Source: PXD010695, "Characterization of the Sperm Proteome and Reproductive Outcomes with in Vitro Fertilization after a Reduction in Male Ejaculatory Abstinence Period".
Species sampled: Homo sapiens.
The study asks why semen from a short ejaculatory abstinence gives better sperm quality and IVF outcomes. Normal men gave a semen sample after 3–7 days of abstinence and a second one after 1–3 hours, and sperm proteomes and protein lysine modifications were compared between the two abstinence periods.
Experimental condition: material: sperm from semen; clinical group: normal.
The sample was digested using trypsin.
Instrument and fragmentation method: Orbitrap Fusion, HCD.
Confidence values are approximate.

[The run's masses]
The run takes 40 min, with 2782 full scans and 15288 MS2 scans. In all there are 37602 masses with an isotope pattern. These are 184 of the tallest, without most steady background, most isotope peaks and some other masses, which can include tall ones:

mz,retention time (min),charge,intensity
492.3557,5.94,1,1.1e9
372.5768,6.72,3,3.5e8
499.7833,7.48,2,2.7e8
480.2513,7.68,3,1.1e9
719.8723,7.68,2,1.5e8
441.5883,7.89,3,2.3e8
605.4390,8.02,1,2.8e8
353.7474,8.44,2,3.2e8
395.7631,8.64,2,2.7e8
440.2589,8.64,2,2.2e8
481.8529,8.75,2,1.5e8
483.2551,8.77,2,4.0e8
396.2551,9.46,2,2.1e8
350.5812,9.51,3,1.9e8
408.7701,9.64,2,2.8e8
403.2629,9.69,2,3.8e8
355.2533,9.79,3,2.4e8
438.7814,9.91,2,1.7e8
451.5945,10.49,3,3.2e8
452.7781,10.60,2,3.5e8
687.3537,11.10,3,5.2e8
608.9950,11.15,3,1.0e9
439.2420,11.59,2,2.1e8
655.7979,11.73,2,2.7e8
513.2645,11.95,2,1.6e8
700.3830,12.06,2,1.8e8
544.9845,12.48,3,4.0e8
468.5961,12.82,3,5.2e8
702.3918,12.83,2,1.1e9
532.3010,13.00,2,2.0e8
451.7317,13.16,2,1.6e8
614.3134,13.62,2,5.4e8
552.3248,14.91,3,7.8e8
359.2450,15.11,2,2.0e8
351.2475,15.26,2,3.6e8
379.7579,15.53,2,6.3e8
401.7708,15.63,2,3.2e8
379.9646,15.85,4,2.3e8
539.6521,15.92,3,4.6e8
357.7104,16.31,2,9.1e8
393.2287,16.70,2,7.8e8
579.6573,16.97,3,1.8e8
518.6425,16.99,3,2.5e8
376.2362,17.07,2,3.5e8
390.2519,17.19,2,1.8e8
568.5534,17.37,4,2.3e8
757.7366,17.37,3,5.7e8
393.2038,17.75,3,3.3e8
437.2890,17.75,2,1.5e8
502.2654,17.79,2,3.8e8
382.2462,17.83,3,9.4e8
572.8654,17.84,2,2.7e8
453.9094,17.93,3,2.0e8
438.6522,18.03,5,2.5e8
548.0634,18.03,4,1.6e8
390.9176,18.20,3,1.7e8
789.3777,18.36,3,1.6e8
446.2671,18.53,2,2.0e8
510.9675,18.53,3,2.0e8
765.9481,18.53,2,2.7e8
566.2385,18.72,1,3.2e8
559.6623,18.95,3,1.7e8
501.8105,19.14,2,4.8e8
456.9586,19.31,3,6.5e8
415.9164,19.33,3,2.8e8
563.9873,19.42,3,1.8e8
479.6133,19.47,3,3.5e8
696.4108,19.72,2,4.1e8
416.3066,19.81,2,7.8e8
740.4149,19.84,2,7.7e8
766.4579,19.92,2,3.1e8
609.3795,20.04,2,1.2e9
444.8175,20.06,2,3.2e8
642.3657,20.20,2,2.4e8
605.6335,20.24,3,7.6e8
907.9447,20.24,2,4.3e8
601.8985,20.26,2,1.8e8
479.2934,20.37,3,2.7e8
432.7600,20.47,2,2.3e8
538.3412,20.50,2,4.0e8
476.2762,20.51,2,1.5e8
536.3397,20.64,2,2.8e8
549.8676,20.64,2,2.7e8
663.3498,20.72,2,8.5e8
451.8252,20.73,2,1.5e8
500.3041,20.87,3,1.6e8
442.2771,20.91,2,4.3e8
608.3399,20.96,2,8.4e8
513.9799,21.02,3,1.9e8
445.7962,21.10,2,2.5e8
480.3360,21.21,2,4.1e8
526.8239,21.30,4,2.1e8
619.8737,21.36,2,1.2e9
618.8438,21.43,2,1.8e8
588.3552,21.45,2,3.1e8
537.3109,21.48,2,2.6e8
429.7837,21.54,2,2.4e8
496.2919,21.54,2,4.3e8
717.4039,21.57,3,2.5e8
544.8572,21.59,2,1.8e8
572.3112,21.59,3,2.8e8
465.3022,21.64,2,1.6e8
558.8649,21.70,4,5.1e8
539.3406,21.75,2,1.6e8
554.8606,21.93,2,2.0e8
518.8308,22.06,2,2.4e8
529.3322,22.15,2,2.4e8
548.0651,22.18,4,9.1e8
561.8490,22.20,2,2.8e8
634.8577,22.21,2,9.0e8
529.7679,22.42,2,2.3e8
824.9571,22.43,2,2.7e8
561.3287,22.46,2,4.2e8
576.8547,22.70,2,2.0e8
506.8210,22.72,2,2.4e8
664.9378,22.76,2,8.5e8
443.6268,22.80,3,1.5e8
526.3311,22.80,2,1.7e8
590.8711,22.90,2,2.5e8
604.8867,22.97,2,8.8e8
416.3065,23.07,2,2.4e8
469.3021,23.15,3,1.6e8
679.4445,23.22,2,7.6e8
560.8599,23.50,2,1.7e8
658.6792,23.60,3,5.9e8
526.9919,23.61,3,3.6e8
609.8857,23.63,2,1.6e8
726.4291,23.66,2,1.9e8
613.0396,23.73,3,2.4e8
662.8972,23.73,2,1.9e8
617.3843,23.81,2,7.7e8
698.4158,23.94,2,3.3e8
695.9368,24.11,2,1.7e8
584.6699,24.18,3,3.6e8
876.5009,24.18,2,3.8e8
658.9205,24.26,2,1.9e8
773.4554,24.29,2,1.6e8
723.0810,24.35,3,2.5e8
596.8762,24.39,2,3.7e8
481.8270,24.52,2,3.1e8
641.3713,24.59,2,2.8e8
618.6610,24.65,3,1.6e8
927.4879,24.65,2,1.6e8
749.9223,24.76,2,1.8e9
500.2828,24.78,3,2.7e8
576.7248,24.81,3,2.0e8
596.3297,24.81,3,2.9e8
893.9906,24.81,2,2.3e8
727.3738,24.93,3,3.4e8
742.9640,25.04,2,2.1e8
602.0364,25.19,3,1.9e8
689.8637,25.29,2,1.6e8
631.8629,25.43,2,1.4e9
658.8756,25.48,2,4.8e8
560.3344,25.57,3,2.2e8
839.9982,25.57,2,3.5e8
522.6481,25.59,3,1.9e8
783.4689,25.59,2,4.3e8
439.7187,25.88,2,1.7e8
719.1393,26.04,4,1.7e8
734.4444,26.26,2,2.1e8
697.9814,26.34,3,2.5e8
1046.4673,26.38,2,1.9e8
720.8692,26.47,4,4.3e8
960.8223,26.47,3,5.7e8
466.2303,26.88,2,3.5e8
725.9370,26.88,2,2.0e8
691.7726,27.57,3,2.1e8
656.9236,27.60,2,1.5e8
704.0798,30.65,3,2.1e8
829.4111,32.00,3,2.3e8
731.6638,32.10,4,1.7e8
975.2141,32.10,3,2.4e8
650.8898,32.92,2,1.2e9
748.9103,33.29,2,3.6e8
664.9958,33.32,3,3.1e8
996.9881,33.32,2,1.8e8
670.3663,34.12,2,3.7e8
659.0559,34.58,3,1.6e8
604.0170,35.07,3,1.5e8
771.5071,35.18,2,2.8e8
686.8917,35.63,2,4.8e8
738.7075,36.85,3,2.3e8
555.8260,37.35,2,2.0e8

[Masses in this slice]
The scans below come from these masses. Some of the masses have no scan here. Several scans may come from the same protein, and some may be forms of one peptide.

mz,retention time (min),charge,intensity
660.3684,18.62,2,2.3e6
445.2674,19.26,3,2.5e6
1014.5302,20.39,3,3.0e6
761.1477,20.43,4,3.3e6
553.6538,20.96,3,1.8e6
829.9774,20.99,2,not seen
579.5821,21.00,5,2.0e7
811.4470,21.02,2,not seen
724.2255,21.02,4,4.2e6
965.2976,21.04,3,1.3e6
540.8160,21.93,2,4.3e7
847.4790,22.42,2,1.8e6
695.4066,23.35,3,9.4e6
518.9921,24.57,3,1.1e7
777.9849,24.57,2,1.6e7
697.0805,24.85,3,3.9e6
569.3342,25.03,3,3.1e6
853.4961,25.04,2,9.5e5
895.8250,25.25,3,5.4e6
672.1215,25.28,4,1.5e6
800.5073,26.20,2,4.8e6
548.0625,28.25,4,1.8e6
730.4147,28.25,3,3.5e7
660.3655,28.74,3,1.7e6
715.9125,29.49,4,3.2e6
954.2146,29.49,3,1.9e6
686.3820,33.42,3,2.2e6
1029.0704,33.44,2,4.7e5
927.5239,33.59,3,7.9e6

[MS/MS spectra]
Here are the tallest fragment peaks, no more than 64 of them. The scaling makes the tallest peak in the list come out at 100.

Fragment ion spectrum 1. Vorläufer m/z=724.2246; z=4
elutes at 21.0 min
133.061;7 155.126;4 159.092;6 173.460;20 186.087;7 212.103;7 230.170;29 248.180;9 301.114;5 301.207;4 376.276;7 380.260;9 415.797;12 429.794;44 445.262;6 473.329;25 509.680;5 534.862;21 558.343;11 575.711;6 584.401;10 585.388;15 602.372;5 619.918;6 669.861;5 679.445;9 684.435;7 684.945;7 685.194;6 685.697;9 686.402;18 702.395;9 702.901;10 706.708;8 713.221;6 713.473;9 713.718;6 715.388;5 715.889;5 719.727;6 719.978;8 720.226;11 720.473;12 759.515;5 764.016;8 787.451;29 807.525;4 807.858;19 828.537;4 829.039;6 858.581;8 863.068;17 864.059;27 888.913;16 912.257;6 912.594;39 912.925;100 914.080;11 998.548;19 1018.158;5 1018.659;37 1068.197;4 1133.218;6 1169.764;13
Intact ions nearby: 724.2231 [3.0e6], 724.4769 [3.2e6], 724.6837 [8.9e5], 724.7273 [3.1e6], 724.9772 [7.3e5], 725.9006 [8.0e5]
Candidate peptides:
  [+229.1629]-ATK[+229.1629]VPLVAEK[+229.1629]PLK[+229.1629]EPK[+229.1629] [99%]
Peak assignments: whole tag = 230.17; b1 = 301.21; y1 = 376.28; b3^2 = 380.26; b4^2 = 429.79; y2 = 473.33; y7^3 = 509.68; b6^2 = 534.86; int(AEK[+229.1629]) = 558.34; b10^3 = 575.71; b7^2 = 584.40; y6^2 = 585.39; y3 = 602.37; b8^2 = 619.92; y12^3 = 679.45; b9^2 = 684.44; parent-18^4 = 719.73; parent-17^4 = 719.98; parent-17^4 iso1 = 720.23; parent-17^4 iso2 = 720.47; b3 = 759.52; y7^2 = 764.02; b14^3 = 807.86; y8^2 = 828.54; y8^2 iso1 = 829.04; b4 = 858.58; b10^2 = 863.07; y9^2 = 864.06; y12^2 = 1018.66; y13^2 = 1068.20; y6 = 1169.76

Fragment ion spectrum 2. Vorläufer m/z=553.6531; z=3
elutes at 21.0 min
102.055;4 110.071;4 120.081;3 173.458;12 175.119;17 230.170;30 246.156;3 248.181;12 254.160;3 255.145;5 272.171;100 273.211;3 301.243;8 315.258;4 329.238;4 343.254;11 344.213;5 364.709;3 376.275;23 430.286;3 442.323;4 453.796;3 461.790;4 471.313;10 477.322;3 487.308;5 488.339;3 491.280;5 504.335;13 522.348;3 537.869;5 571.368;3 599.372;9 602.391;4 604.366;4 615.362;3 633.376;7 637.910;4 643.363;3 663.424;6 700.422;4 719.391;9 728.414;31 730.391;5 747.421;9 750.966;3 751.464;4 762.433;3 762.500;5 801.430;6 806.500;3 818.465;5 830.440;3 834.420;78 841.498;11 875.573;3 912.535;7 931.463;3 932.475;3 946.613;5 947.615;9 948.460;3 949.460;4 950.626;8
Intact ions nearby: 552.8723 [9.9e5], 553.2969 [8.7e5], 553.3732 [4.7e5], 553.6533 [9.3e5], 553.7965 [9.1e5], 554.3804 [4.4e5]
Candidate peptides:
  [+229.1629]-LQQELANEQK[+229.1629] [99%]
Peak assignments: immonium E = 102.06; whole tag = 230.17; a1 = 315.26; b1 = 343.25; y1 = 376.28; b2 = 471.31; y2-17 = 487.31; y2 = 504.34; b3 = 599.37; y3-18 = 615.36; y3 = 633.38; a4 = 700.42; b4 = 728.41; y4-17 = 730.39; y4 = 747.42; y5-17 = 801.43; b5 = 841.50; b6 = 912.54

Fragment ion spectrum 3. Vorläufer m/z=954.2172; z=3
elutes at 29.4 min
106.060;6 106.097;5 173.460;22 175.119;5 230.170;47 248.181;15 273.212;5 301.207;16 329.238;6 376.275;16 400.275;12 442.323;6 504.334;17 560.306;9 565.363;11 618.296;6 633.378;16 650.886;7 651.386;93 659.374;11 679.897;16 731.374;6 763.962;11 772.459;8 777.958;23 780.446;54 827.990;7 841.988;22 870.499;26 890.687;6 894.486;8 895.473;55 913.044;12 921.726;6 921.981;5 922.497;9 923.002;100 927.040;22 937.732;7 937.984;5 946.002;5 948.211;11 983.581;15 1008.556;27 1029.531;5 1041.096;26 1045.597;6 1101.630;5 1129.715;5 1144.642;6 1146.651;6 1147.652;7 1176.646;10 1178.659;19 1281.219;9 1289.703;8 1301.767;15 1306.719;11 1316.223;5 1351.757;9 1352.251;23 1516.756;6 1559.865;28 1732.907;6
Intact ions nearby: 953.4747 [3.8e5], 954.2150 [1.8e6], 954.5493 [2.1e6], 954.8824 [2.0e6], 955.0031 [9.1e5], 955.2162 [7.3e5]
Candidate peptides:
  [+229.1629]-AVC[+57.0215]VLK[+229.1629]GDGPVQGIIN[+0.9840]FEQK[+229.1629] [99%]
Peak assignments: whole tag = 230.17; a1 = 273.21; b1 = 301.21; y1 = 376.28; b2 = 400.28; y2 = 504.33; b3 = 560.31; b6^2 = 565.36; y3 = 633.38; b8^2 = 651.39; b4 = 659.37; b9^2 = 679.90; b5 = 772.46; b11^2 = 777.96; y4 = 780.45; b12^2 = 841.99; b13^2 = 870.50; y5 = 895.47; b14^2 = 927.04; parent-18^3 = 948.21; b15^2 = 983.58; y6 = 1008.56; b16^2 = 1041.10; y16^2 = 1101.63; b6 = 1129.72; y8 = 1178.66; y9-17 = 1289.70; b8 = 1301.77; y9 = 1306.72; y12 = 1559.87

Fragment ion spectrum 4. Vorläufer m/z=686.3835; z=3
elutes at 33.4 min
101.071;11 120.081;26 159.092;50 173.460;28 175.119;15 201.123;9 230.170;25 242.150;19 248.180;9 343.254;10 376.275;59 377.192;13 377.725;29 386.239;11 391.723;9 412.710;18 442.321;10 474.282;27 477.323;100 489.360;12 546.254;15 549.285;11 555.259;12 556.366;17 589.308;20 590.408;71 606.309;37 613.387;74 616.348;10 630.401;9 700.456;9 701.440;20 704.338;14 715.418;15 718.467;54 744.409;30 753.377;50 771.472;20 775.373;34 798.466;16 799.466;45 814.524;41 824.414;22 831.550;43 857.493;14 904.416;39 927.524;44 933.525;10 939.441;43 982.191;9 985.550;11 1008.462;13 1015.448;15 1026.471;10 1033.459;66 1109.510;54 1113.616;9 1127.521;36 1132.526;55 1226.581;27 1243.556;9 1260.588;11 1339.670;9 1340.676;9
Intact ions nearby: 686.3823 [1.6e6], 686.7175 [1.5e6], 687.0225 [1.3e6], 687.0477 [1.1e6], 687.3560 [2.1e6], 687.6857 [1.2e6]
Candidate peptides:
  [+229.1629]-DGFGFADSTVLQLTK[+229.1629] [99%]
Peak assignments: immonium Q = 101.07; immonium F = 120.08; int(TV) = 201.12; whole tag = 230.17; int(LQ) = 242.15; y1 = 376.28; y2 = 477.32; b3 = 549.29; y3 = 590.41; b4 = 606.31; y4-18 = 700.46; y4-17 = 701.44; y4 = 718.47; b5 = 753.38; y5-17 = 814.52; b6 = 824.41; y5 = 831.55; b7 = 939.44; b8-18 = 1008.46; b8 = 1026.47; b9-18 = 1109.51; b9 = 1127.52; b10 = 1226.58; b11 = 1339.67; b11 iso1 = 1340.68

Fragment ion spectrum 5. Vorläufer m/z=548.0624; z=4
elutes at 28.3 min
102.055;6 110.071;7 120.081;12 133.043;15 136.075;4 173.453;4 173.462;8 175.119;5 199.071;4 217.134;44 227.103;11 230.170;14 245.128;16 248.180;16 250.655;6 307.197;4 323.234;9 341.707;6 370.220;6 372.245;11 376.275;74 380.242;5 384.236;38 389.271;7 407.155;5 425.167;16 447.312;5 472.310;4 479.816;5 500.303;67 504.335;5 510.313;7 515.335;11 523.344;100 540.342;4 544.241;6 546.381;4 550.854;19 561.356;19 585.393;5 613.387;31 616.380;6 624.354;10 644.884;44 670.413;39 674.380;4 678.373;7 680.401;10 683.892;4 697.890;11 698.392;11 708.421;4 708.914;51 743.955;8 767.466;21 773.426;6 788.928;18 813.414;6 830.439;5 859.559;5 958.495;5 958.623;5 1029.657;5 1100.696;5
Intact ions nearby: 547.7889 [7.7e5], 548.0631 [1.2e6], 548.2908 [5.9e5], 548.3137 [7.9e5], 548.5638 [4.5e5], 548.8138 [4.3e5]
Candidate peptides:
  [+229.1629]-AAQLC[+57.0215]GAGMAAVVDK[+229.1629]IR [99%]
Peak assignments: immonium C(cam) = 133.04; y1 = 175.12; whole tag = 230.17; y3^2 = 323.23; b2 = 372.25; a3 = 472.31; y6^2 = 479.82; b3 = 500.30; y7^2 = 515.34; y8^2 = 550.85; a4 = 585.39; b4 = 613.39; y10^2 = 644.88; y11^2 = 680.40; y12^2 = 708.91; y13^2 = 788.93; b6-17 = 813.41; b6 = 830.44; y5 = 859.56; b8 = 958.50; y6 = 958.62; y7 = 1029.66; y8 = 1100.70

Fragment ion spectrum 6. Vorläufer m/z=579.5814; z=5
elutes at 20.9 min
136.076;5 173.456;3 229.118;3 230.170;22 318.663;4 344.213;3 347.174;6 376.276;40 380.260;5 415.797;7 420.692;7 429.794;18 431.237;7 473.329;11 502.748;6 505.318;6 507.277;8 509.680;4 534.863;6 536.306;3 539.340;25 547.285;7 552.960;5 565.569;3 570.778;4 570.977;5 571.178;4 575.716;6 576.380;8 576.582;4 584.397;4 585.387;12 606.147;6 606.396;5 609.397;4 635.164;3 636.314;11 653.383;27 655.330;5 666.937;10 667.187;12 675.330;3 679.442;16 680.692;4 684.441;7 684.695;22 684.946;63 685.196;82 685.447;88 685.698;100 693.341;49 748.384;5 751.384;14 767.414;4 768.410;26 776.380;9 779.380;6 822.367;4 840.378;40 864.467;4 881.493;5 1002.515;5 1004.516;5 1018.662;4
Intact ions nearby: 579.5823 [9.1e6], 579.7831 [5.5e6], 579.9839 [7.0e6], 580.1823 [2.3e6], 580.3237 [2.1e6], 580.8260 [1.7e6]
The same neutral mass as scan 1, in a different charge state and at about the same time. Recurring here: that scan's b9^2, b10^3, y1, y2, y6^2, y7^3, y12^2 and y12^3.
Candidate peptides:
  [+229.1629]-ATK[+229.1629]VPLVAEK[+229.1629]PLK[+229.1629]EPK[+229.1629] [99%]
Peak assignments: whole tag = 230.17; y1 = 376.28; b3^2 = 380.26; b4^2 = 429.79; y2 = 473.33; y7^3 = 509.68; b6^2 = 534.86; b10^3 = 575.72; b7^2 = 584.40; y6^2 = 585.39; y10^3 = 609.40; y12^3 = 679.44; b9^2 = 684.44; y12^2 = 1018.66

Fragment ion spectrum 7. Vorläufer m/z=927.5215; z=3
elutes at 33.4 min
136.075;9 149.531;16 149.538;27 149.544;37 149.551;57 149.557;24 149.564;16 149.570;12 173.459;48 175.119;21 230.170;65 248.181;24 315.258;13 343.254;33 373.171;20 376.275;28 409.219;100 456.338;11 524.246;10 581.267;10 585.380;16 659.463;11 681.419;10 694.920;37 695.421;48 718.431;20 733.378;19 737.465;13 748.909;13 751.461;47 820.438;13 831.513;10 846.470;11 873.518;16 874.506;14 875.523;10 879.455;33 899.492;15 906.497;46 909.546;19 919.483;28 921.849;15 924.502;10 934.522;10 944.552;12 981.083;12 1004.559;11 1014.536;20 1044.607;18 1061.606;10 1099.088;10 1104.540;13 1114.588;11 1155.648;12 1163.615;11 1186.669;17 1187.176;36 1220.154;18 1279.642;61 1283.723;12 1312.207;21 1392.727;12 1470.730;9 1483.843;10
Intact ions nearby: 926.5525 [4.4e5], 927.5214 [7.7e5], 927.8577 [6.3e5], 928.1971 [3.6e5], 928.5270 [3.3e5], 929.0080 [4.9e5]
Candidate peptides:
  [+229.1629]-LLEFNQGK[+229.1629]LPFAAAQIGN[+0.9840]SFR [99%]
Peak assignments: y1 = 175.12; whole tag = 230.17; a1 = 315.26; b1 = 343.25; int(IGN[+0.9840]S) = 373.17; y3 = 409.22; b2 = 456.34; y4 = 524.25; y5 = 581.27; b3 = 585.38; b8^2 = 694.92; b8^2 iso1 = 695.42; b9^2 = 751.46; b11^2 = 873.52; parent-17^3 = 921.85; b13^2 = 944.55; b7-17 = 1014.54; b18^2 = 1186.67; b18^2 iso1 = 1187.18; y12 = 1279.64; y13 = 1392.73

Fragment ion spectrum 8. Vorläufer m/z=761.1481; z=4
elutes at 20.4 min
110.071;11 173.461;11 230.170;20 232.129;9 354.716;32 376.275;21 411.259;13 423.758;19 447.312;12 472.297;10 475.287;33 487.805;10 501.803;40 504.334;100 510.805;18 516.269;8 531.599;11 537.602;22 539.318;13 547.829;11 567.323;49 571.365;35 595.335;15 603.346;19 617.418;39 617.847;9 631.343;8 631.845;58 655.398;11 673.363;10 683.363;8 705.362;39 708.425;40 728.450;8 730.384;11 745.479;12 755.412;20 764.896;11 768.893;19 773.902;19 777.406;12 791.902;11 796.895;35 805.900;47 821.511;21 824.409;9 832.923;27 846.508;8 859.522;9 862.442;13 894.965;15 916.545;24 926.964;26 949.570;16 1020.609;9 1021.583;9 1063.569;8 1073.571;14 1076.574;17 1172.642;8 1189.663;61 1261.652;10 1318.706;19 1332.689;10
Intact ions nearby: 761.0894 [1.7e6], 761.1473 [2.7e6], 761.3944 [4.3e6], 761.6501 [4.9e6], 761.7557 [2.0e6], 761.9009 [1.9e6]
Candidate peptides:
  [+229.1629]-SGK[+229.1629]DGVMEM[+15.9949]NSIEPAK[+229.1629]ETTTNV [90%]
Peak assignments: whole tag = 230.17; y2 = 232.13; b4^2 = 423.76; b6^2 = 501.80; b7^2 = 567.32; y9^2 = 595.34; b8^2 = 631.85; int(EPAK[+229.1629]) = 655.40; b9^2 = 705.36; b11-18^2 = 796.90; b11^2 = 805.90; b4 = 846.51; b12^2 = 862.44; b13^2 = 926.96; y9-17 = 1172.64; y9 = 1189.66; y10 = 1318.71
Probable second peptide in the scan: [+229.1629]-EIVHIQAGQC[+57.0215]GNQIGAK[+229.1629]/3 at m/z 761.09, with y1 = 376.28; y2 = 447.31; b2 = 472.30; y3 = 504.33; b3 = 571.37; y4 = 617.42; b4 = 708.43; y5 = 745.48; b5 = 821.51; y6 = 859.52; y7 = 916.55; b6 = 949.57; b7 = 1020.61; y8 = 1076.57; y10 = 1261.65; y11 = 1332.69

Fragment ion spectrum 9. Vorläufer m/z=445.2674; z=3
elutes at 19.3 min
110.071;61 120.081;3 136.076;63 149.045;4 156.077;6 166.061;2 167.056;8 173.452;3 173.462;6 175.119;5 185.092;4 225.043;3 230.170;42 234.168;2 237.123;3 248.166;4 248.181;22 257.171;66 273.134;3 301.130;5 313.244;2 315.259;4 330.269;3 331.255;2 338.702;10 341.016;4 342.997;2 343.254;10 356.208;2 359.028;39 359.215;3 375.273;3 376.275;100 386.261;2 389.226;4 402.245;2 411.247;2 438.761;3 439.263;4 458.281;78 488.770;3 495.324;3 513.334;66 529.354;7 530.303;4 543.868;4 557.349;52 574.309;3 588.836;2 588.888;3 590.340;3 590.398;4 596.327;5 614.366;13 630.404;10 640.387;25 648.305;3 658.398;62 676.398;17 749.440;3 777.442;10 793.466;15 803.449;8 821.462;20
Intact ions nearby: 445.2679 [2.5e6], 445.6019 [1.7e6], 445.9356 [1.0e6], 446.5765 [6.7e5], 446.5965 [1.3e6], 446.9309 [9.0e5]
Candidate peptides:
  [+229.1629]-LDVTYHK[+229.1629] [99%]
Peak assignments: immonium H = 110.07; immonium Y = 136.08; whole tag = 230.17; y2^2 = 257.17; int(YH-28) = 273.13; int(YH) = 301.13; a1 = 315.26; y3^2 = 338.70; b1 = 343.25; y1 = 376.28; y4^2 = 389.23; y5^2 = 438.76; parent-18^3 = 439.26; b2 = 458.28; y2-18 = 495.32; y2 = 513.33; a3 = 529.35; b3 = 557.35; a4 = 630.40; b4-18 = 640.39; b4 = 658.40; y3 = 676.40; y4 = 777.44; a5 = 793.47; b5-18 = 803.45; b5 = 821.46

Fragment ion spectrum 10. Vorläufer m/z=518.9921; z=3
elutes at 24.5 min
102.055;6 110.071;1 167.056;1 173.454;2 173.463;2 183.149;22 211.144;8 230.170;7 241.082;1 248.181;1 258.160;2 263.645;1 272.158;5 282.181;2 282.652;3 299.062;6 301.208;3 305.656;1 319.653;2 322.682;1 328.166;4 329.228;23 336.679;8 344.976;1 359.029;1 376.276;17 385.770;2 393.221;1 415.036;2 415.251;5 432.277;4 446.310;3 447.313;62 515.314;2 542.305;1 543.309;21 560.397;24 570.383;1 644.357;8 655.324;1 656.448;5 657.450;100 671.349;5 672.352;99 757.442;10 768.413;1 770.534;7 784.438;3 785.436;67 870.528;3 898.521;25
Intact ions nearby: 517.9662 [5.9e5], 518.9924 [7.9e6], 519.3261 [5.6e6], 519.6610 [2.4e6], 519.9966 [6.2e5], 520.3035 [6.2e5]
Candidate peptides:
  [+229.1629]-ANQEILPIAK[+229.1629] [99%]
Peak assignments: immonium E = 102.06; int(LP-28) = 183.15; int(LP) = 211.14; whole tag = 230.17; int(PIA) = 282.18; b1 = 301.21; y4^2 = 329.23; y1 = 376.28; y5^2 = 385.77; b2 = 415.25; y2 = 447.31; a3 = 515.31; b3 = 543.31; y3 = 560.40; a4 = 644.36; b4-17 = 655.32; y4 = 657.45; b4 = 672.35; a5 = 757.44; b5-17 = 768.41; y5 = 770.53; b5 = 785.44; a6 = 870.53; b6 = 898.52

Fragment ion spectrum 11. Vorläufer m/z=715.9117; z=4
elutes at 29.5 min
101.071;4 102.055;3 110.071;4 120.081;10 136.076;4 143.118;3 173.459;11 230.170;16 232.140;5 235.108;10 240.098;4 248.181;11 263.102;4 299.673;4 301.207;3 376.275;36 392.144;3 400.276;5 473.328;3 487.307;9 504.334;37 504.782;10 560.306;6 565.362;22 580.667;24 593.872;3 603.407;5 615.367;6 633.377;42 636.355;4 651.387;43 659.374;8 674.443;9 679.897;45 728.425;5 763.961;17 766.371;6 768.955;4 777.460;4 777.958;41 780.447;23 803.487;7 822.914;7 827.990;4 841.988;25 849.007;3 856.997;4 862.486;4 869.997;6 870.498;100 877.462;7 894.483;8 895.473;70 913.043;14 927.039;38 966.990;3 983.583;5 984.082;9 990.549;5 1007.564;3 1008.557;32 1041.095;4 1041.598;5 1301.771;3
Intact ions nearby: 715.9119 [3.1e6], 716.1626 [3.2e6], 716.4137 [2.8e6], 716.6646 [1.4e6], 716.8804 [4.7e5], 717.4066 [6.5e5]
Same neutral mass as scan 3, in a different charge state and at about the same time. Recurring here: that scan's b15^2, b16^2, y1, y2, y3, y4, y5 and y6.
Candidate peptides:
  [+229.1629]-AVC[+57.0215]VLK[+229.1629]GDGPVQGIIN[+0.9840]FEQK[+229.1629] [98%]
Peak assignments: immonium Q = 101.07; immonium E = 102.06; immonium F = 120.08; whole tag = 230.17; int(N[+0.9840]F-28) = 235.11; int(N[+0.9840]F) = 263.10; b1 = 301.21; y1 = 376.28; int(N[+0.9840]FE) = 392.14; b2 = 400.28; y2-17 = 487.31; y2 = 504.33; y6^2 = 504.78; b3 = 560.31; b6^2 = 565.36; b7^2 = 593.87; y3-18 = 615.37; y3 = 633.38; b8^2 = 651.39; b4 = 659.37; b9^2 = 679.90; b10^2 = 728.43; b11-18^2 = 768.96; b11^2 = 777.96; y4 = 780.45; b12^2 = 841.99; b13^2 = 870.50; y5-18 = 877.46; y5 = 895.47; b14^2 = 927.04; b15^2 = 983.58; b15^2 iso1 = 984.08; y6-18 = 990.55; y6 = 1008.56; b16^2 = 1041.10; b16^2 iso1 = 1041.60; b8 = 1301.77

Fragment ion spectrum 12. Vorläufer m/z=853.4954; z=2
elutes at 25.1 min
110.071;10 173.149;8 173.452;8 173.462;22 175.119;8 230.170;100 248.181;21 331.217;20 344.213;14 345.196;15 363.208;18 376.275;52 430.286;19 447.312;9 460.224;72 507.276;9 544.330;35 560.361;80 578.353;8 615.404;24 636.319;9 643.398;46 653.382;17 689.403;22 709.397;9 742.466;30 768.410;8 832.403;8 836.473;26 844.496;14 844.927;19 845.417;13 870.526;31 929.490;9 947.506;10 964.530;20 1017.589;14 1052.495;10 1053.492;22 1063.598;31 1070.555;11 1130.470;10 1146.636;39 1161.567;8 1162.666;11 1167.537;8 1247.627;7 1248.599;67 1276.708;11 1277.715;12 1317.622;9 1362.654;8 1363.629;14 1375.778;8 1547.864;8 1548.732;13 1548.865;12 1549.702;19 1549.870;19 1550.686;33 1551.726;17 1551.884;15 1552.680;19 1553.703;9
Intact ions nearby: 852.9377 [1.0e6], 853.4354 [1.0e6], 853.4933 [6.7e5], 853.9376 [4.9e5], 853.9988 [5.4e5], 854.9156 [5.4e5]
Candidate peptides:
  [+229.1629]-TVNVVQFEPSK[+229.1629] [99%]
Peak assignments: whole tag = 230.17; b1 = 331.22; y1 = 376.28; b2 = 430.29; b3 = 544.33; y3 = 560.36; a4 = 615.40; b4 = 643.40; y4 = 689.40; b5 = 742.47; y5 = 836.47; parent-18^2 = 844.50; b6 = 870.53; y6-17 = 947.51; y6 = 964.53; b7 = 1017.59; y7 = 1063.60; b8 = 1146.64; y8 = 1162.67; y9 = 1276.71; y9 iso1 = 1277.72; y10 = 1375.78
Probable second peptide in the scan: [+229.1629]-NYEGMIDNYK[+229.1629]/2 at m/z 852.94, with b2 = 507.28; b3 = 636.32; y3 = 653.38; y4 = 768.41; b7 = 1052.50

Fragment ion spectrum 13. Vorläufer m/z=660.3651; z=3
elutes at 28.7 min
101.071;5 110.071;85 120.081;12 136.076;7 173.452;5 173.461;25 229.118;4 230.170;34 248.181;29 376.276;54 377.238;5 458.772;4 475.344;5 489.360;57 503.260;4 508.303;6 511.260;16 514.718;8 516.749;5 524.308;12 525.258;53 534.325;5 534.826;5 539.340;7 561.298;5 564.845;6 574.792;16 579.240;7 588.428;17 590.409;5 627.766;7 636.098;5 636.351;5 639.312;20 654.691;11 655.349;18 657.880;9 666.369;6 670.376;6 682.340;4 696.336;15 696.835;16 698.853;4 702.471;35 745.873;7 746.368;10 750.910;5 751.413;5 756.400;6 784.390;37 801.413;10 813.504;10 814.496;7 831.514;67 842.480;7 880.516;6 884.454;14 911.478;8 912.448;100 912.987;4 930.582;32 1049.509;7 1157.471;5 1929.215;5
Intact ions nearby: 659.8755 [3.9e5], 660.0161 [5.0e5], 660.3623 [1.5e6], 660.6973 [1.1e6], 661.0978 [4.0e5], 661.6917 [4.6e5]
Candidate peptides:
  [+229.1629]-FFMEQHVENVLK[+229.1629] [50%]
  [+229.1629]-FFMEQHVENVIK[+229.1629] [50%]
Peak assignments (first sequence): immonium Q = 101.07; immonium H = 110.07; immonium F = 120.08; int(VE) = 229.12; whole tag = 230.17; y1 = 376.28; b1 = 377.24; y2 = 489.36; b6-17^2 = 516.75; b2 = 524.31; b6^2 = 525.26; y7^2 = 534.33; y7^2 iso1 = 534.83; b7^2 = 574.79; y3 = 588.43; b8^2 = 639.31; parent-17^3 = 654.69; b3 = 655.35; b9^2 = 696.34; b9^2 iso1 = 696.84; y4 = 702.47; b10^2 = 745.87; a4 = 756.40; b4 = 784.39; y5-18 = 813.50; y5 = 831.51; a5 = 884.45; b5 = 912.45; y6 = 930.58; b6 = 1049.51

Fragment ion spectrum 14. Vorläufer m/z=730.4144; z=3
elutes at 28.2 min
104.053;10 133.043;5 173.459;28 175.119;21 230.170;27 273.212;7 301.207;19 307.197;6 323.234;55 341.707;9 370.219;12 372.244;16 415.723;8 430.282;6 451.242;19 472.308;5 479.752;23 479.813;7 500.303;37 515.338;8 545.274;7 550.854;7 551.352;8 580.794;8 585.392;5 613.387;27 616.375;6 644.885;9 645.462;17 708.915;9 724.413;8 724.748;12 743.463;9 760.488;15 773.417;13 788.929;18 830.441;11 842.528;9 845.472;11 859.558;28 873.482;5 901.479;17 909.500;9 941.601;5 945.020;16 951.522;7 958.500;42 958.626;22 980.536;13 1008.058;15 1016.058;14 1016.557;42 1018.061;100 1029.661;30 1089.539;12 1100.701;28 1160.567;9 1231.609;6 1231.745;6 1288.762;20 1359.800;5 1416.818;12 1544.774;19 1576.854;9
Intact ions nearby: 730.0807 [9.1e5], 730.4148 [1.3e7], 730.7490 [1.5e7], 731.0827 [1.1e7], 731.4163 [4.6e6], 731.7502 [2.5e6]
Same neutral mass as scan 5, in a different charge state and at about the same time. Recurring here: scan 5's y6^2, y7, y7^2, y8, y8^2, y10^2, y12^2 and y13^2.
Candidate peptides:
  [+229.1629]-AAQLC[+57.0215]GAGMAAVVDK[+229.1629]IR [99%]
Peak assignments: immonium M = 104.05; immonium C(cam) = 133.04; y1 = 175.12; whole tag = 230.17; a1 = 273.21; b1 = 301.21; y3^2 = 323.23; b2 = 372.24; y5^2 = 430.28; a3 = 472.31; y6^2 = 479.81; b3 = 500.30; y7^2 = 515.34; y8^2 = 550.85; y8^2 iso1 = 551.35; a4 = 585.39; b4 = 613.39; y9^2 = 616.38; y10^2 = 644.89; y3 = 645.46; y12^2 = 708.92; parent-18^3 = 724.41; parent-18^3 iso1 = 724.75; y4-17 = 743.46; y4 = 760.49; b5 = 773.42; y13^2 = 788.93; b6 = 830.44; y5-17 = 842.53; y14^2 = 845.47; y5 = 859.56; a7 = 873.48; b7 = 901.48; y15^2 = 909.50; y6-17 = 941.60; y16^2 = 945.02; b15^2 = 951.52; b8 = 958.50; y6 = 958.63; b16^2 = 1008.06; y7 = 1029.66; b9 = 1089.54; y8 = 1100.70; b10 = 1160.57; b11 = 1231.61; y9 = 1231.75; y10 = 1288.76; y11 = 1359.80; y12 = 1416.82; b14 = 1544.77; y13 = 1576.85

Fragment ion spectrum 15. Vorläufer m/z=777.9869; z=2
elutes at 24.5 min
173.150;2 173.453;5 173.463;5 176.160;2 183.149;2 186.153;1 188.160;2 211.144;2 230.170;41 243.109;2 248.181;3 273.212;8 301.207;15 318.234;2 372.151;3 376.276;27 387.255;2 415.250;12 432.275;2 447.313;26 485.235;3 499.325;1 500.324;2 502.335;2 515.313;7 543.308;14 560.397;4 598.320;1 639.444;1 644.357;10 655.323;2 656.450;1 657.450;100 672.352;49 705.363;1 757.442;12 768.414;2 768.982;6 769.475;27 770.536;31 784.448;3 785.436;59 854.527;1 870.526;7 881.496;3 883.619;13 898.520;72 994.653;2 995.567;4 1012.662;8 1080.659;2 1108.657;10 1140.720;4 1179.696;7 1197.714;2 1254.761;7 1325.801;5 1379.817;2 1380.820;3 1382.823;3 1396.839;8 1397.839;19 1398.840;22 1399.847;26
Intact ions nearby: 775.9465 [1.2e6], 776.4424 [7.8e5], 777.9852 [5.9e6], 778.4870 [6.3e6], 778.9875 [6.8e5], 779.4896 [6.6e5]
The same neutral mass as scan 10, in a different charge state and at about the same time. The peaks in common include that scan's b4, b5, b6, y1, y2, y3, y4 and y5.
Candidate peptides:
  [+229.1629]-ANQEILPIAK[+229.1629] [99%]
Peak assignments: int(LP-28) = 183.15; int(LP) = 211.14; whole tag = 230.17; int(NQ) = 243.11; a1 = 273.21; b1 = 301.21; int(NQE) = 372.15; y1 = 376.28; a2 = 387.26; b2 = 415.25; y2 = 447.31; int(NQEI) = 485.24; a3 = 515.31; b3 = 543.31; y3 = 560.40; a4 = 644.36; b4-17 = 655.32; y4 = 657.45; b4 = 672.35; a5 = 757.44; b5-17 = 768.41; parent-18^2 = 768.98; parent-17^2 = 769.48; y5 = 770.54; b5 = 785.44; a6 = 870.53; b6-17 = 881.50; y6 = 883.62; b6 = 898.52; y7-18 = 994.65; b7 = 995.57; y7 = 1012.66; a8 = 1080.66; b8 = 1108.66; y8 = 1140.72; b9 = 1179.70; y9 = 1254.76

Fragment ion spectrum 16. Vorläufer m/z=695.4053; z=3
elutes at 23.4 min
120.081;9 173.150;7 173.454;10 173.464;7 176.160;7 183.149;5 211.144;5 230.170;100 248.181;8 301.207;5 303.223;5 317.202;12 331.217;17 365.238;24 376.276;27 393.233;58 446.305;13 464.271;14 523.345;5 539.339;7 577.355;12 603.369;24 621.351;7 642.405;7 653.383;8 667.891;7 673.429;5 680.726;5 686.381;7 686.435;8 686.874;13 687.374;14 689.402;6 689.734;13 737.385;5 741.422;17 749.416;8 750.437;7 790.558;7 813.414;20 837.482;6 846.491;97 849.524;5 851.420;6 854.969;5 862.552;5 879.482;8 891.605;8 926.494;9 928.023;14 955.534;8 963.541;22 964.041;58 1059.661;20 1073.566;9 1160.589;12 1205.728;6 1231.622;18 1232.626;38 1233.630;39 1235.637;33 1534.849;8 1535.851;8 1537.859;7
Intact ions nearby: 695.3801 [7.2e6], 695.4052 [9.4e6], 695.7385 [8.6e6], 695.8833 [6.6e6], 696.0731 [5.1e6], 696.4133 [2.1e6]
Candidate peptides:
  [+229.1629]-YPLFEGQETGK[+229.1629]K[+229.1629] [99%]
Peak assignments: immonium F = 120.08; whole tag = 230.17; a1 = 365.24; y1 = 376.28; b1 = 393.23; y4^2 = 446.31; b3 = 603.37; y8^2 = 667.89; parent-18^3 = 689.40; parent-17^3 = 689.73; y9^2 = 741.42; b4 = 750.44; y3 = 790.56; y11-18^2 = 837.48; y11^2 = 846.49; b11^2 = 854.97; b5 = 879.48; y4 = 891.61; y7 = 1205.73

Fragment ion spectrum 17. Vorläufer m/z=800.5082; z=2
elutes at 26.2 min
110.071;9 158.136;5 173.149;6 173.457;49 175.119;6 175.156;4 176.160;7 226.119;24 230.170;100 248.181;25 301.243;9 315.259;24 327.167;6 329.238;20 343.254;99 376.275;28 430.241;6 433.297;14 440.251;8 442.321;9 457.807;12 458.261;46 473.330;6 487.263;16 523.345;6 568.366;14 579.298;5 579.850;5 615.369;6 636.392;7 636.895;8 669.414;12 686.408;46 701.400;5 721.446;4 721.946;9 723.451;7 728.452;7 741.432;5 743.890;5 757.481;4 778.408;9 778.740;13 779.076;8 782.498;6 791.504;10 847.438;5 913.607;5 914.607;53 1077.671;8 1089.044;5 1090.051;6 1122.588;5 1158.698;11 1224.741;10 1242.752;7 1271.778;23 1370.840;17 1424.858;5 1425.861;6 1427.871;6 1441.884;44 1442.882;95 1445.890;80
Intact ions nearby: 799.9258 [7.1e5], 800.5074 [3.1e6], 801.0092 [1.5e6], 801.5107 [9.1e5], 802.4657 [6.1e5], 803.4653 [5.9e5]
Candidate peptides:
  [+229.1629]-VLK[+229.1629]DYFK[+229.1629] [80%]
Peak assignments: whole tag = 230.17; a1 = 301.24; b1 = 329.24; y1 = 376.28; b2 = 442.32; b4^2 = 457.81; y2 = 523.35; y5^2 = 579.85; y6^2 = 636.39; y6^2 iso1 = 636.90; y3 = 686.41; parent-18^2 = 791.50; b4 = 914.61; b5 = 1077.67; y5 = 1158.70; b6 = 1224.74; y6 = 1271.78

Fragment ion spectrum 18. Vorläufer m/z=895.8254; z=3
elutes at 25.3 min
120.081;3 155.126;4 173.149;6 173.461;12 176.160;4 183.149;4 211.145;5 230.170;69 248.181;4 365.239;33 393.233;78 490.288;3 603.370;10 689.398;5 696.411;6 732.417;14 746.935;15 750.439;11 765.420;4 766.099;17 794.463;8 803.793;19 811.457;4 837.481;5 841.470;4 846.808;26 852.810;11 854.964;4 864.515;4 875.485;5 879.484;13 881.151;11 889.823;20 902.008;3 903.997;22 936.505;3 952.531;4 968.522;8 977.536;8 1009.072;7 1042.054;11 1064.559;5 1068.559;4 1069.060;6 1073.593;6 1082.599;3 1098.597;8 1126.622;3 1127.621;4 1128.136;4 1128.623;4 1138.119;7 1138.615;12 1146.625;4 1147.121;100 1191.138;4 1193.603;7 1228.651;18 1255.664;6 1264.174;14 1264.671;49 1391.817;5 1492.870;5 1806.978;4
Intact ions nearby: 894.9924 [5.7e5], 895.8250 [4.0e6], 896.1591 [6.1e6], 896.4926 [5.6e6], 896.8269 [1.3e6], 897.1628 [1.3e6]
Compared with scan 16, the neutral mass is about 601.26 Da heavier. The peaks in common include scan 16's b1, b3, b4, b5 and b11^2. Moved by the same mass, divided by the ion's charge: that scan's y1 to 977.54 (y6 here), y3 to 1391.82 (y8 here), y4 to 1492.87 (y9 here), y4^2 to 746.94 (y9^2 here), y7 to 1806.98 (y12 here).
Candidate peptides:
  [+229.1629]-YPLFEGQETGK[+229.1629]K[+229.1629]ETIEE [99%]
Peak assignments: immonium F = 120.08; int(PL-28) = 183.15; int(PL) = 211.15; whole tag = 230.17; a1 = 365.24; b1 = 393.23; b2 = 490.29; b3 = 603.37; y8^2 = 696.41; y9^2 = 746.94; b4 = 750.44; y10^2 = 811.46; b11^2 = 854.96; y11^2 = 875.49; b5 = 879.48; parent-18^3 = 889.82; y12^2 = 904.00; b6 = 936.51; y13^2 = 968.52; y6 = 977.54; y14^2 = 1042.05; b7 = 1064.56; y15^2 = 1098.60; y16-18^2 = 1138.12; y16-17^2 = 1138.62; y16^2 = 1147.12; b8 = 1193.60; y8 = 1391.82; y9 = 1492.87; y12 = 1806.98

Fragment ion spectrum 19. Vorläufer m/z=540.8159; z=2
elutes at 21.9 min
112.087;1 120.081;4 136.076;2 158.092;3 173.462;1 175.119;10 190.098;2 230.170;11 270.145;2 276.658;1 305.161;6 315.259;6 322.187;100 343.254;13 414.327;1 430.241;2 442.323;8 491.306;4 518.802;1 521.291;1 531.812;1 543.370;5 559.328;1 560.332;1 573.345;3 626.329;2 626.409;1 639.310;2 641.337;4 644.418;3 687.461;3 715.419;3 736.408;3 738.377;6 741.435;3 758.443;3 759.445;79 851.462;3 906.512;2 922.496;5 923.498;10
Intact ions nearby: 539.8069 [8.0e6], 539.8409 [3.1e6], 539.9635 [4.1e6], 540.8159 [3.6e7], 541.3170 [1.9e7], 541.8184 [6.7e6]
Candidate peptides:
  [+229.1629]-IVTTDFR [99%]
Peak assignments: immonium R-17 = 112.09; immonium F = 120.08; y1-17 = 158.09; y1 = 175.12; whole tag = 230.17; y2-17 = 305.16; a1 = 315.26; y2 = 322.19; b1 = 343.25; a2 = 414.33; b2 = 442.32; parent-18^2 = 531.81; b3 = 543.37; b4-18 = 626.41; y5 = 639.31; b4 = 644.42; y6 = 738.38; b5-18 = 741.44; b5 = 759.45; b6 = 906.51

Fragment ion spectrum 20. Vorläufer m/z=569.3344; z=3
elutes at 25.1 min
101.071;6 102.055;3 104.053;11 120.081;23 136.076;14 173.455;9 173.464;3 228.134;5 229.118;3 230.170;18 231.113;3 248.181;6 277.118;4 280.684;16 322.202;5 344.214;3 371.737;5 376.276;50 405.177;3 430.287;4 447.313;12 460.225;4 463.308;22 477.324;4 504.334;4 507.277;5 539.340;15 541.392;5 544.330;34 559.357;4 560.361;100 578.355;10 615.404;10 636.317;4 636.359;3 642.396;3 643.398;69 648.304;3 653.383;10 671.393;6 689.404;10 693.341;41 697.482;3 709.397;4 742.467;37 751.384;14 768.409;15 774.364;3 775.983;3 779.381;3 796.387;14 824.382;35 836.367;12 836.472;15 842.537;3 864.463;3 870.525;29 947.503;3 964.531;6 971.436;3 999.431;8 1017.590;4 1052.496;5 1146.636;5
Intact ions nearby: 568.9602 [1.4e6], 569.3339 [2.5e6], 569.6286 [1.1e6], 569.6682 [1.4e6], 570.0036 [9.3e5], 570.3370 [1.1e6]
The same neutral mass as scan 12, in a different charge state and at about the same time. Recurring here: scan 12's b6, b7, b8, y1, y3, y4, y5 and y6.
Candidate peptides:
  [+229.1629]-TVNVVQFEPSK[+229.1629] [99%]
Peak assignments: immonium Q = 101.07; immonium E = 102.06; immonium F = 120.08; int(VQ) = 228.13; whole tag = 230.17; int(FE) = 277.12; y3^2 = 280.68; y1 = 376.28; int(QFE) = 405.18; b2 = 430.29; y2 = 463.31; b3 = 544.33; y3 = 560.36; a4 = 615.40; b4 = 643.40; y4-18 = 671.39; y4 = 689.40; b5 = 742.47; y5 = 836.47; b6 = 870.53; y6-17 = 947.50; y6 = 964.53; b7 = 1017.59; b8 = 1146.64
Probable second peptide in the scan: [+229.1629]-NYEGMIDNYK[+229.1629]/3 at m/z 568.96, with b2 = 507.28; y2 = 539.34; b3 = 636.32; y3 = 653.38; b4 = 693.34; y4 = 768.41; b5 = 824.38; b7 = 1052.50

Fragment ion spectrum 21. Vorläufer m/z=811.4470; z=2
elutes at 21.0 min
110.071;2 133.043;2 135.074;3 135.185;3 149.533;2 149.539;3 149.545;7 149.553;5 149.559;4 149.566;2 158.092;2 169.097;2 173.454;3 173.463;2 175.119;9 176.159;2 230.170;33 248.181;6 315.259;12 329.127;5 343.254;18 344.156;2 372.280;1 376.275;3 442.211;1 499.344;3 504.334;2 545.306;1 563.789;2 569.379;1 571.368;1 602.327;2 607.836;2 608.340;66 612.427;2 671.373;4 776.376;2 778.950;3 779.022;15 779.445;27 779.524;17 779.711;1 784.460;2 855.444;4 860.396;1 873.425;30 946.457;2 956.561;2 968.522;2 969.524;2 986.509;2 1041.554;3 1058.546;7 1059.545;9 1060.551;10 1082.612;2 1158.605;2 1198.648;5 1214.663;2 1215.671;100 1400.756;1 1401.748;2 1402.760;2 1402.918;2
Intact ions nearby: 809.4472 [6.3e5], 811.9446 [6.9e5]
Candidate peptides:
  [+229.1629]-GIVIATGDSTVM[+15.9949]GR [85%]
Peak assignments: y1-17 = 158.09; y1 = 175.12; whole tag = 230.17; a2 = 372.28; b3 = 499.34; y6-64 = 602.33; b4 = 612.43; parent-64^2 = 779.45; y10-64 = 946.46; b8 = 956.56; y11-64 = 1059.55; y11-64 iso1 = 1060.55; y12-64 = 1158.61

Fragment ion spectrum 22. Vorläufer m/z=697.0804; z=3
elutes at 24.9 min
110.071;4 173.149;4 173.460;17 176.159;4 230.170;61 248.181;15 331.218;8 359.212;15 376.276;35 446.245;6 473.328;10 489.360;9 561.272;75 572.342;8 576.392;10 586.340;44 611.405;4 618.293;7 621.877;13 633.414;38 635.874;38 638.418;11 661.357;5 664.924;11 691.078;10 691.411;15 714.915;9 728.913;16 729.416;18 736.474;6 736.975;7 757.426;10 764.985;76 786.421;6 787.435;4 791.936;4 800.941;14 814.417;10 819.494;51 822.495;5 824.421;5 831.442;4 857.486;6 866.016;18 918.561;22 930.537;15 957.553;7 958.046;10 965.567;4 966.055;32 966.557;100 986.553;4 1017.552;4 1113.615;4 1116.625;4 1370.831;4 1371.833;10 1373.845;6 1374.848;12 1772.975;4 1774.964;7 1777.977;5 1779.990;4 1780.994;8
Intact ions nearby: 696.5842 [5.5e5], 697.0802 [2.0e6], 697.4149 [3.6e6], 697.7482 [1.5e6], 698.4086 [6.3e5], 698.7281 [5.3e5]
Candidate peptides:
  [+229.1629]-ESN[+0.9840]GPVK[+229.1629]VWGSIK[+229.1629] [99%]
Peak assignments: whole tag = 230.17; a1 = 331.22; b1 = 359.21; y1 = 376.28; b2 = 446.25; y2 = 489.36; b3 = 561.27; y3 = 576.39; b7^2 = 586.34; int(GPVK[+229.1629]) = 611.41; b4 = 618.29; y4 = 633.41; b8^2 = 635.87; y7^2 = 638.42; parent-18^3 = 691.08; parent-17^3 = 691.41; b9^2 = 728.91; b9^2 iso1 = 729.42; y9^2 = 736.47; y9^2 iso1 = 736.98; b10^2 = 757.43; y10^2 = 764.99; a6 = 786.42; b11-18^2 = 791.94; b11^2 = 800.94; b6 = 814.42; y5 = 819.49; y11^2 = 822.50; b12^2 = 857.49; y12^2 = 866.02; y6 = 918.56

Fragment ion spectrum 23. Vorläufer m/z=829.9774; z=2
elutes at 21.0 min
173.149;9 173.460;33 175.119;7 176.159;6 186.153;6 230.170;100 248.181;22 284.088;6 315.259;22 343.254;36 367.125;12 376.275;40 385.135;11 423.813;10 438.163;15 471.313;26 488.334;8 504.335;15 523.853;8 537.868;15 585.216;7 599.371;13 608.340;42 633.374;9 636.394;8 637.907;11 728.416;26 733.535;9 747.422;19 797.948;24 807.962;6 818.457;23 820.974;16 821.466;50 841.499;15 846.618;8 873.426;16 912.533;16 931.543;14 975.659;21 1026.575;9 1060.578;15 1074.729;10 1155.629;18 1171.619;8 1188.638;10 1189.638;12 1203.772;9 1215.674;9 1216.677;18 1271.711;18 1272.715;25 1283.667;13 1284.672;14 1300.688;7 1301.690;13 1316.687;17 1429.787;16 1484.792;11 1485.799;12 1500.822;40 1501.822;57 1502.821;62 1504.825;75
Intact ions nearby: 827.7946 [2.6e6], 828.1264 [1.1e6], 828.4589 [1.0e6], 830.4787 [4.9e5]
Same neutral mass as scan 2, at another charge and at about the same time. Recurring here: scan 2's b3, b4, b5, b6, y1, y2, y3 and y4.
Candidate peptides:
  [+229.1629]-LQQELANEQK[+229.1629] [99%]
Peak assignments: whole tag = 230.17; a1 = 315.26; b1 = 343.25; y1 = 376.28; b2 = 471.31; y2 = 504.34; b3 = 599.37; y3 = 633.37; b4 = 728.42; y4 = 747.42; y5 = 818.46; parent-18^2 = 820.97; parent-17^2 = 821.47; b5 = 841.50; b6 = 912.53; y6 = 931.54; b7 = 1026.58; y7 = 1060.58; b8 = 1155.63; y8-17 = 1171.62; y8 = 1188.64; y8 iso1 = 1189.64; b9 = 1283.67; b9 iso1 = 1284.67; y9 = 1316.69

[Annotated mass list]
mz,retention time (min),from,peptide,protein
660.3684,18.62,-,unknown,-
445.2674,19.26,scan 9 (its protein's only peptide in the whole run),[+229.1629]-LDVTYHK[+229.1629],MGAM (rests on one peptide)
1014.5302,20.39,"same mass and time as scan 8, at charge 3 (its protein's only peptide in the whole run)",[+229.1629]-SGK[+229.1629]DGVMEM[+15.9949]NSIEPAK[+229.1629]ETTTNV,SLC2A3 (rests on one peptide)
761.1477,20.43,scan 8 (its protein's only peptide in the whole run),[+229.1629]-SGK[+229.1629]DGVMEM[+15.9949]NSIEPAK[+229.1629]ETTTNV,SLC2A3 (rests on one peptide)
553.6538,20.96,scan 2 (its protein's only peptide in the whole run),[+229.1629]-LQQELANEQK[+229.1629],CFAP157 (rests on one peptide)
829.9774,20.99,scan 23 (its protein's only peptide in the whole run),[+229.1629]-LQQELANEQK[+229.1629],CFAP157 (rests on one peptide)
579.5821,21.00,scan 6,[+229.1629]-ATK[+229.1629]VPLVAEK[+229.1629]PLK[+229.1629]EPK[+229.1629],GARS1
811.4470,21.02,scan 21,[+229.1629]-GIVIATGDSTVM[+15.9949]GR,ATP1A4
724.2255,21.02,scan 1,[+229.1629]-ATK[+229.1629]VPLVAEK[+229.1629]PLK[+229.1629]EPK[+229.1629],GARS1
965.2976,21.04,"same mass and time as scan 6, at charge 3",[+229.1629]-ATK[+229.1629]VPLVAEK[+229.1629]PLK[+229.1629]EPK[+229.1629],GARS1
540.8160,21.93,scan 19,[+229.1629]-IVTTDFR,PRCP
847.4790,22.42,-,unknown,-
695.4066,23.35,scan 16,[+229.1629]-YPLFEGQETGK[+229.1629]K[+229.1629],GARS1
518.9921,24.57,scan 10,[+229.1629]-ANQEILPIAK[+229.1629],ATP1A4
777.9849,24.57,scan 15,[+229.1629]-ANQEILPIAK[+229.1629],ATP1A4
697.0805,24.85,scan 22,[+229.1629]-ESN[+0.9840]GPVK[+229.1629]VWGSIK[+229.1629],SOD1
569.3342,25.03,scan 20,[+229.1629]-TVNVVQFEPSK[+229.1629],GARS1
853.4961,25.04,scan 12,[+229.1629]-TVNVVQFEPSK[+229.1629],GARS1
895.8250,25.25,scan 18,[+229.1629]-YPLFEGQETGK[+229.1629]K[+229.1629]ETIEE,GARS1
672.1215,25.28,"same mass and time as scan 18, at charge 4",[+229.1629]-YPLFEGQETGK[+229.1629]K[+229.1629]ETIEE,GARS1
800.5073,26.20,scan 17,[+229.1629]-VLK[+229.1629]DYFK[+229.1629] (uncertain),"CARS1, if the peptide is right"
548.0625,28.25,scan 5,[+229.1629]-AAQLC[+57.0215]GAGMAAVVDK[+229.1629]IR,HK1
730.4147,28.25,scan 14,[+229.1629]-AAQLC[+57.0215]GAGMAAVVDK[+229.1629]IR,HK1
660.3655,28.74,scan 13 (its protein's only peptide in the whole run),[+229.1629]-FFMEQHVENVLK[+229.1629] (I or L uncertain),LATS1 (or a close relative) (rests on one peptide)
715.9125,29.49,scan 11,[+229.1629]-AVC[+57.0215]VLK[+229.1629]GDGPVQGIIN[+0.9840]FEQK[+229.1629],SOD1
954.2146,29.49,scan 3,[+229.1629]-AVC[+57.0215]VLK[+229.1629]GDGPVQGIIN[+0.9840]FEQK[+229.1629],SOD1
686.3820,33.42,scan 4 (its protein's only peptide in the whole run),[+229.1629]-DGFGFADSTVLQLTK[+229.1629],ENTPD5 (rests on one peptide)
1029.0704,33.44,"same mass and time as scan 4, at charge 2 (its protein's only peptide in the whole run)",[+229.1629]-DGFGFADSTVLQLTK[+229.1629],ENTPD5 (rests on one peptide)
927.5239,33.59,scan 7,[+229.1629]-LLEFNQGK[+229.1629]LPFAAAQIGN[+0.9840]SFR,GARS1

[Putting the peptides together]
- Scans 1, 6, 7, 12, 16, 18 and 20: 5 peptides of Glycine--tRNA ligase (GARS1, P41250). These scans cover residues 311-331, 475-501 and 723-739 of its 739 residues.
- Scans 3, 11 and 22: 2 peptides of Superoxide dismutase [Cu-Zn] (SOD1, P00441). These scans cover residues 5-37 of its 154 residues.
- Scans 10, 15 and 21: 2 peptides of Sodium/potassium-transporting ATPase subunit alpha-4 (ATP1A4, Q13733). These scans cover residues 264-277 and 443-452 of its 1029 residues.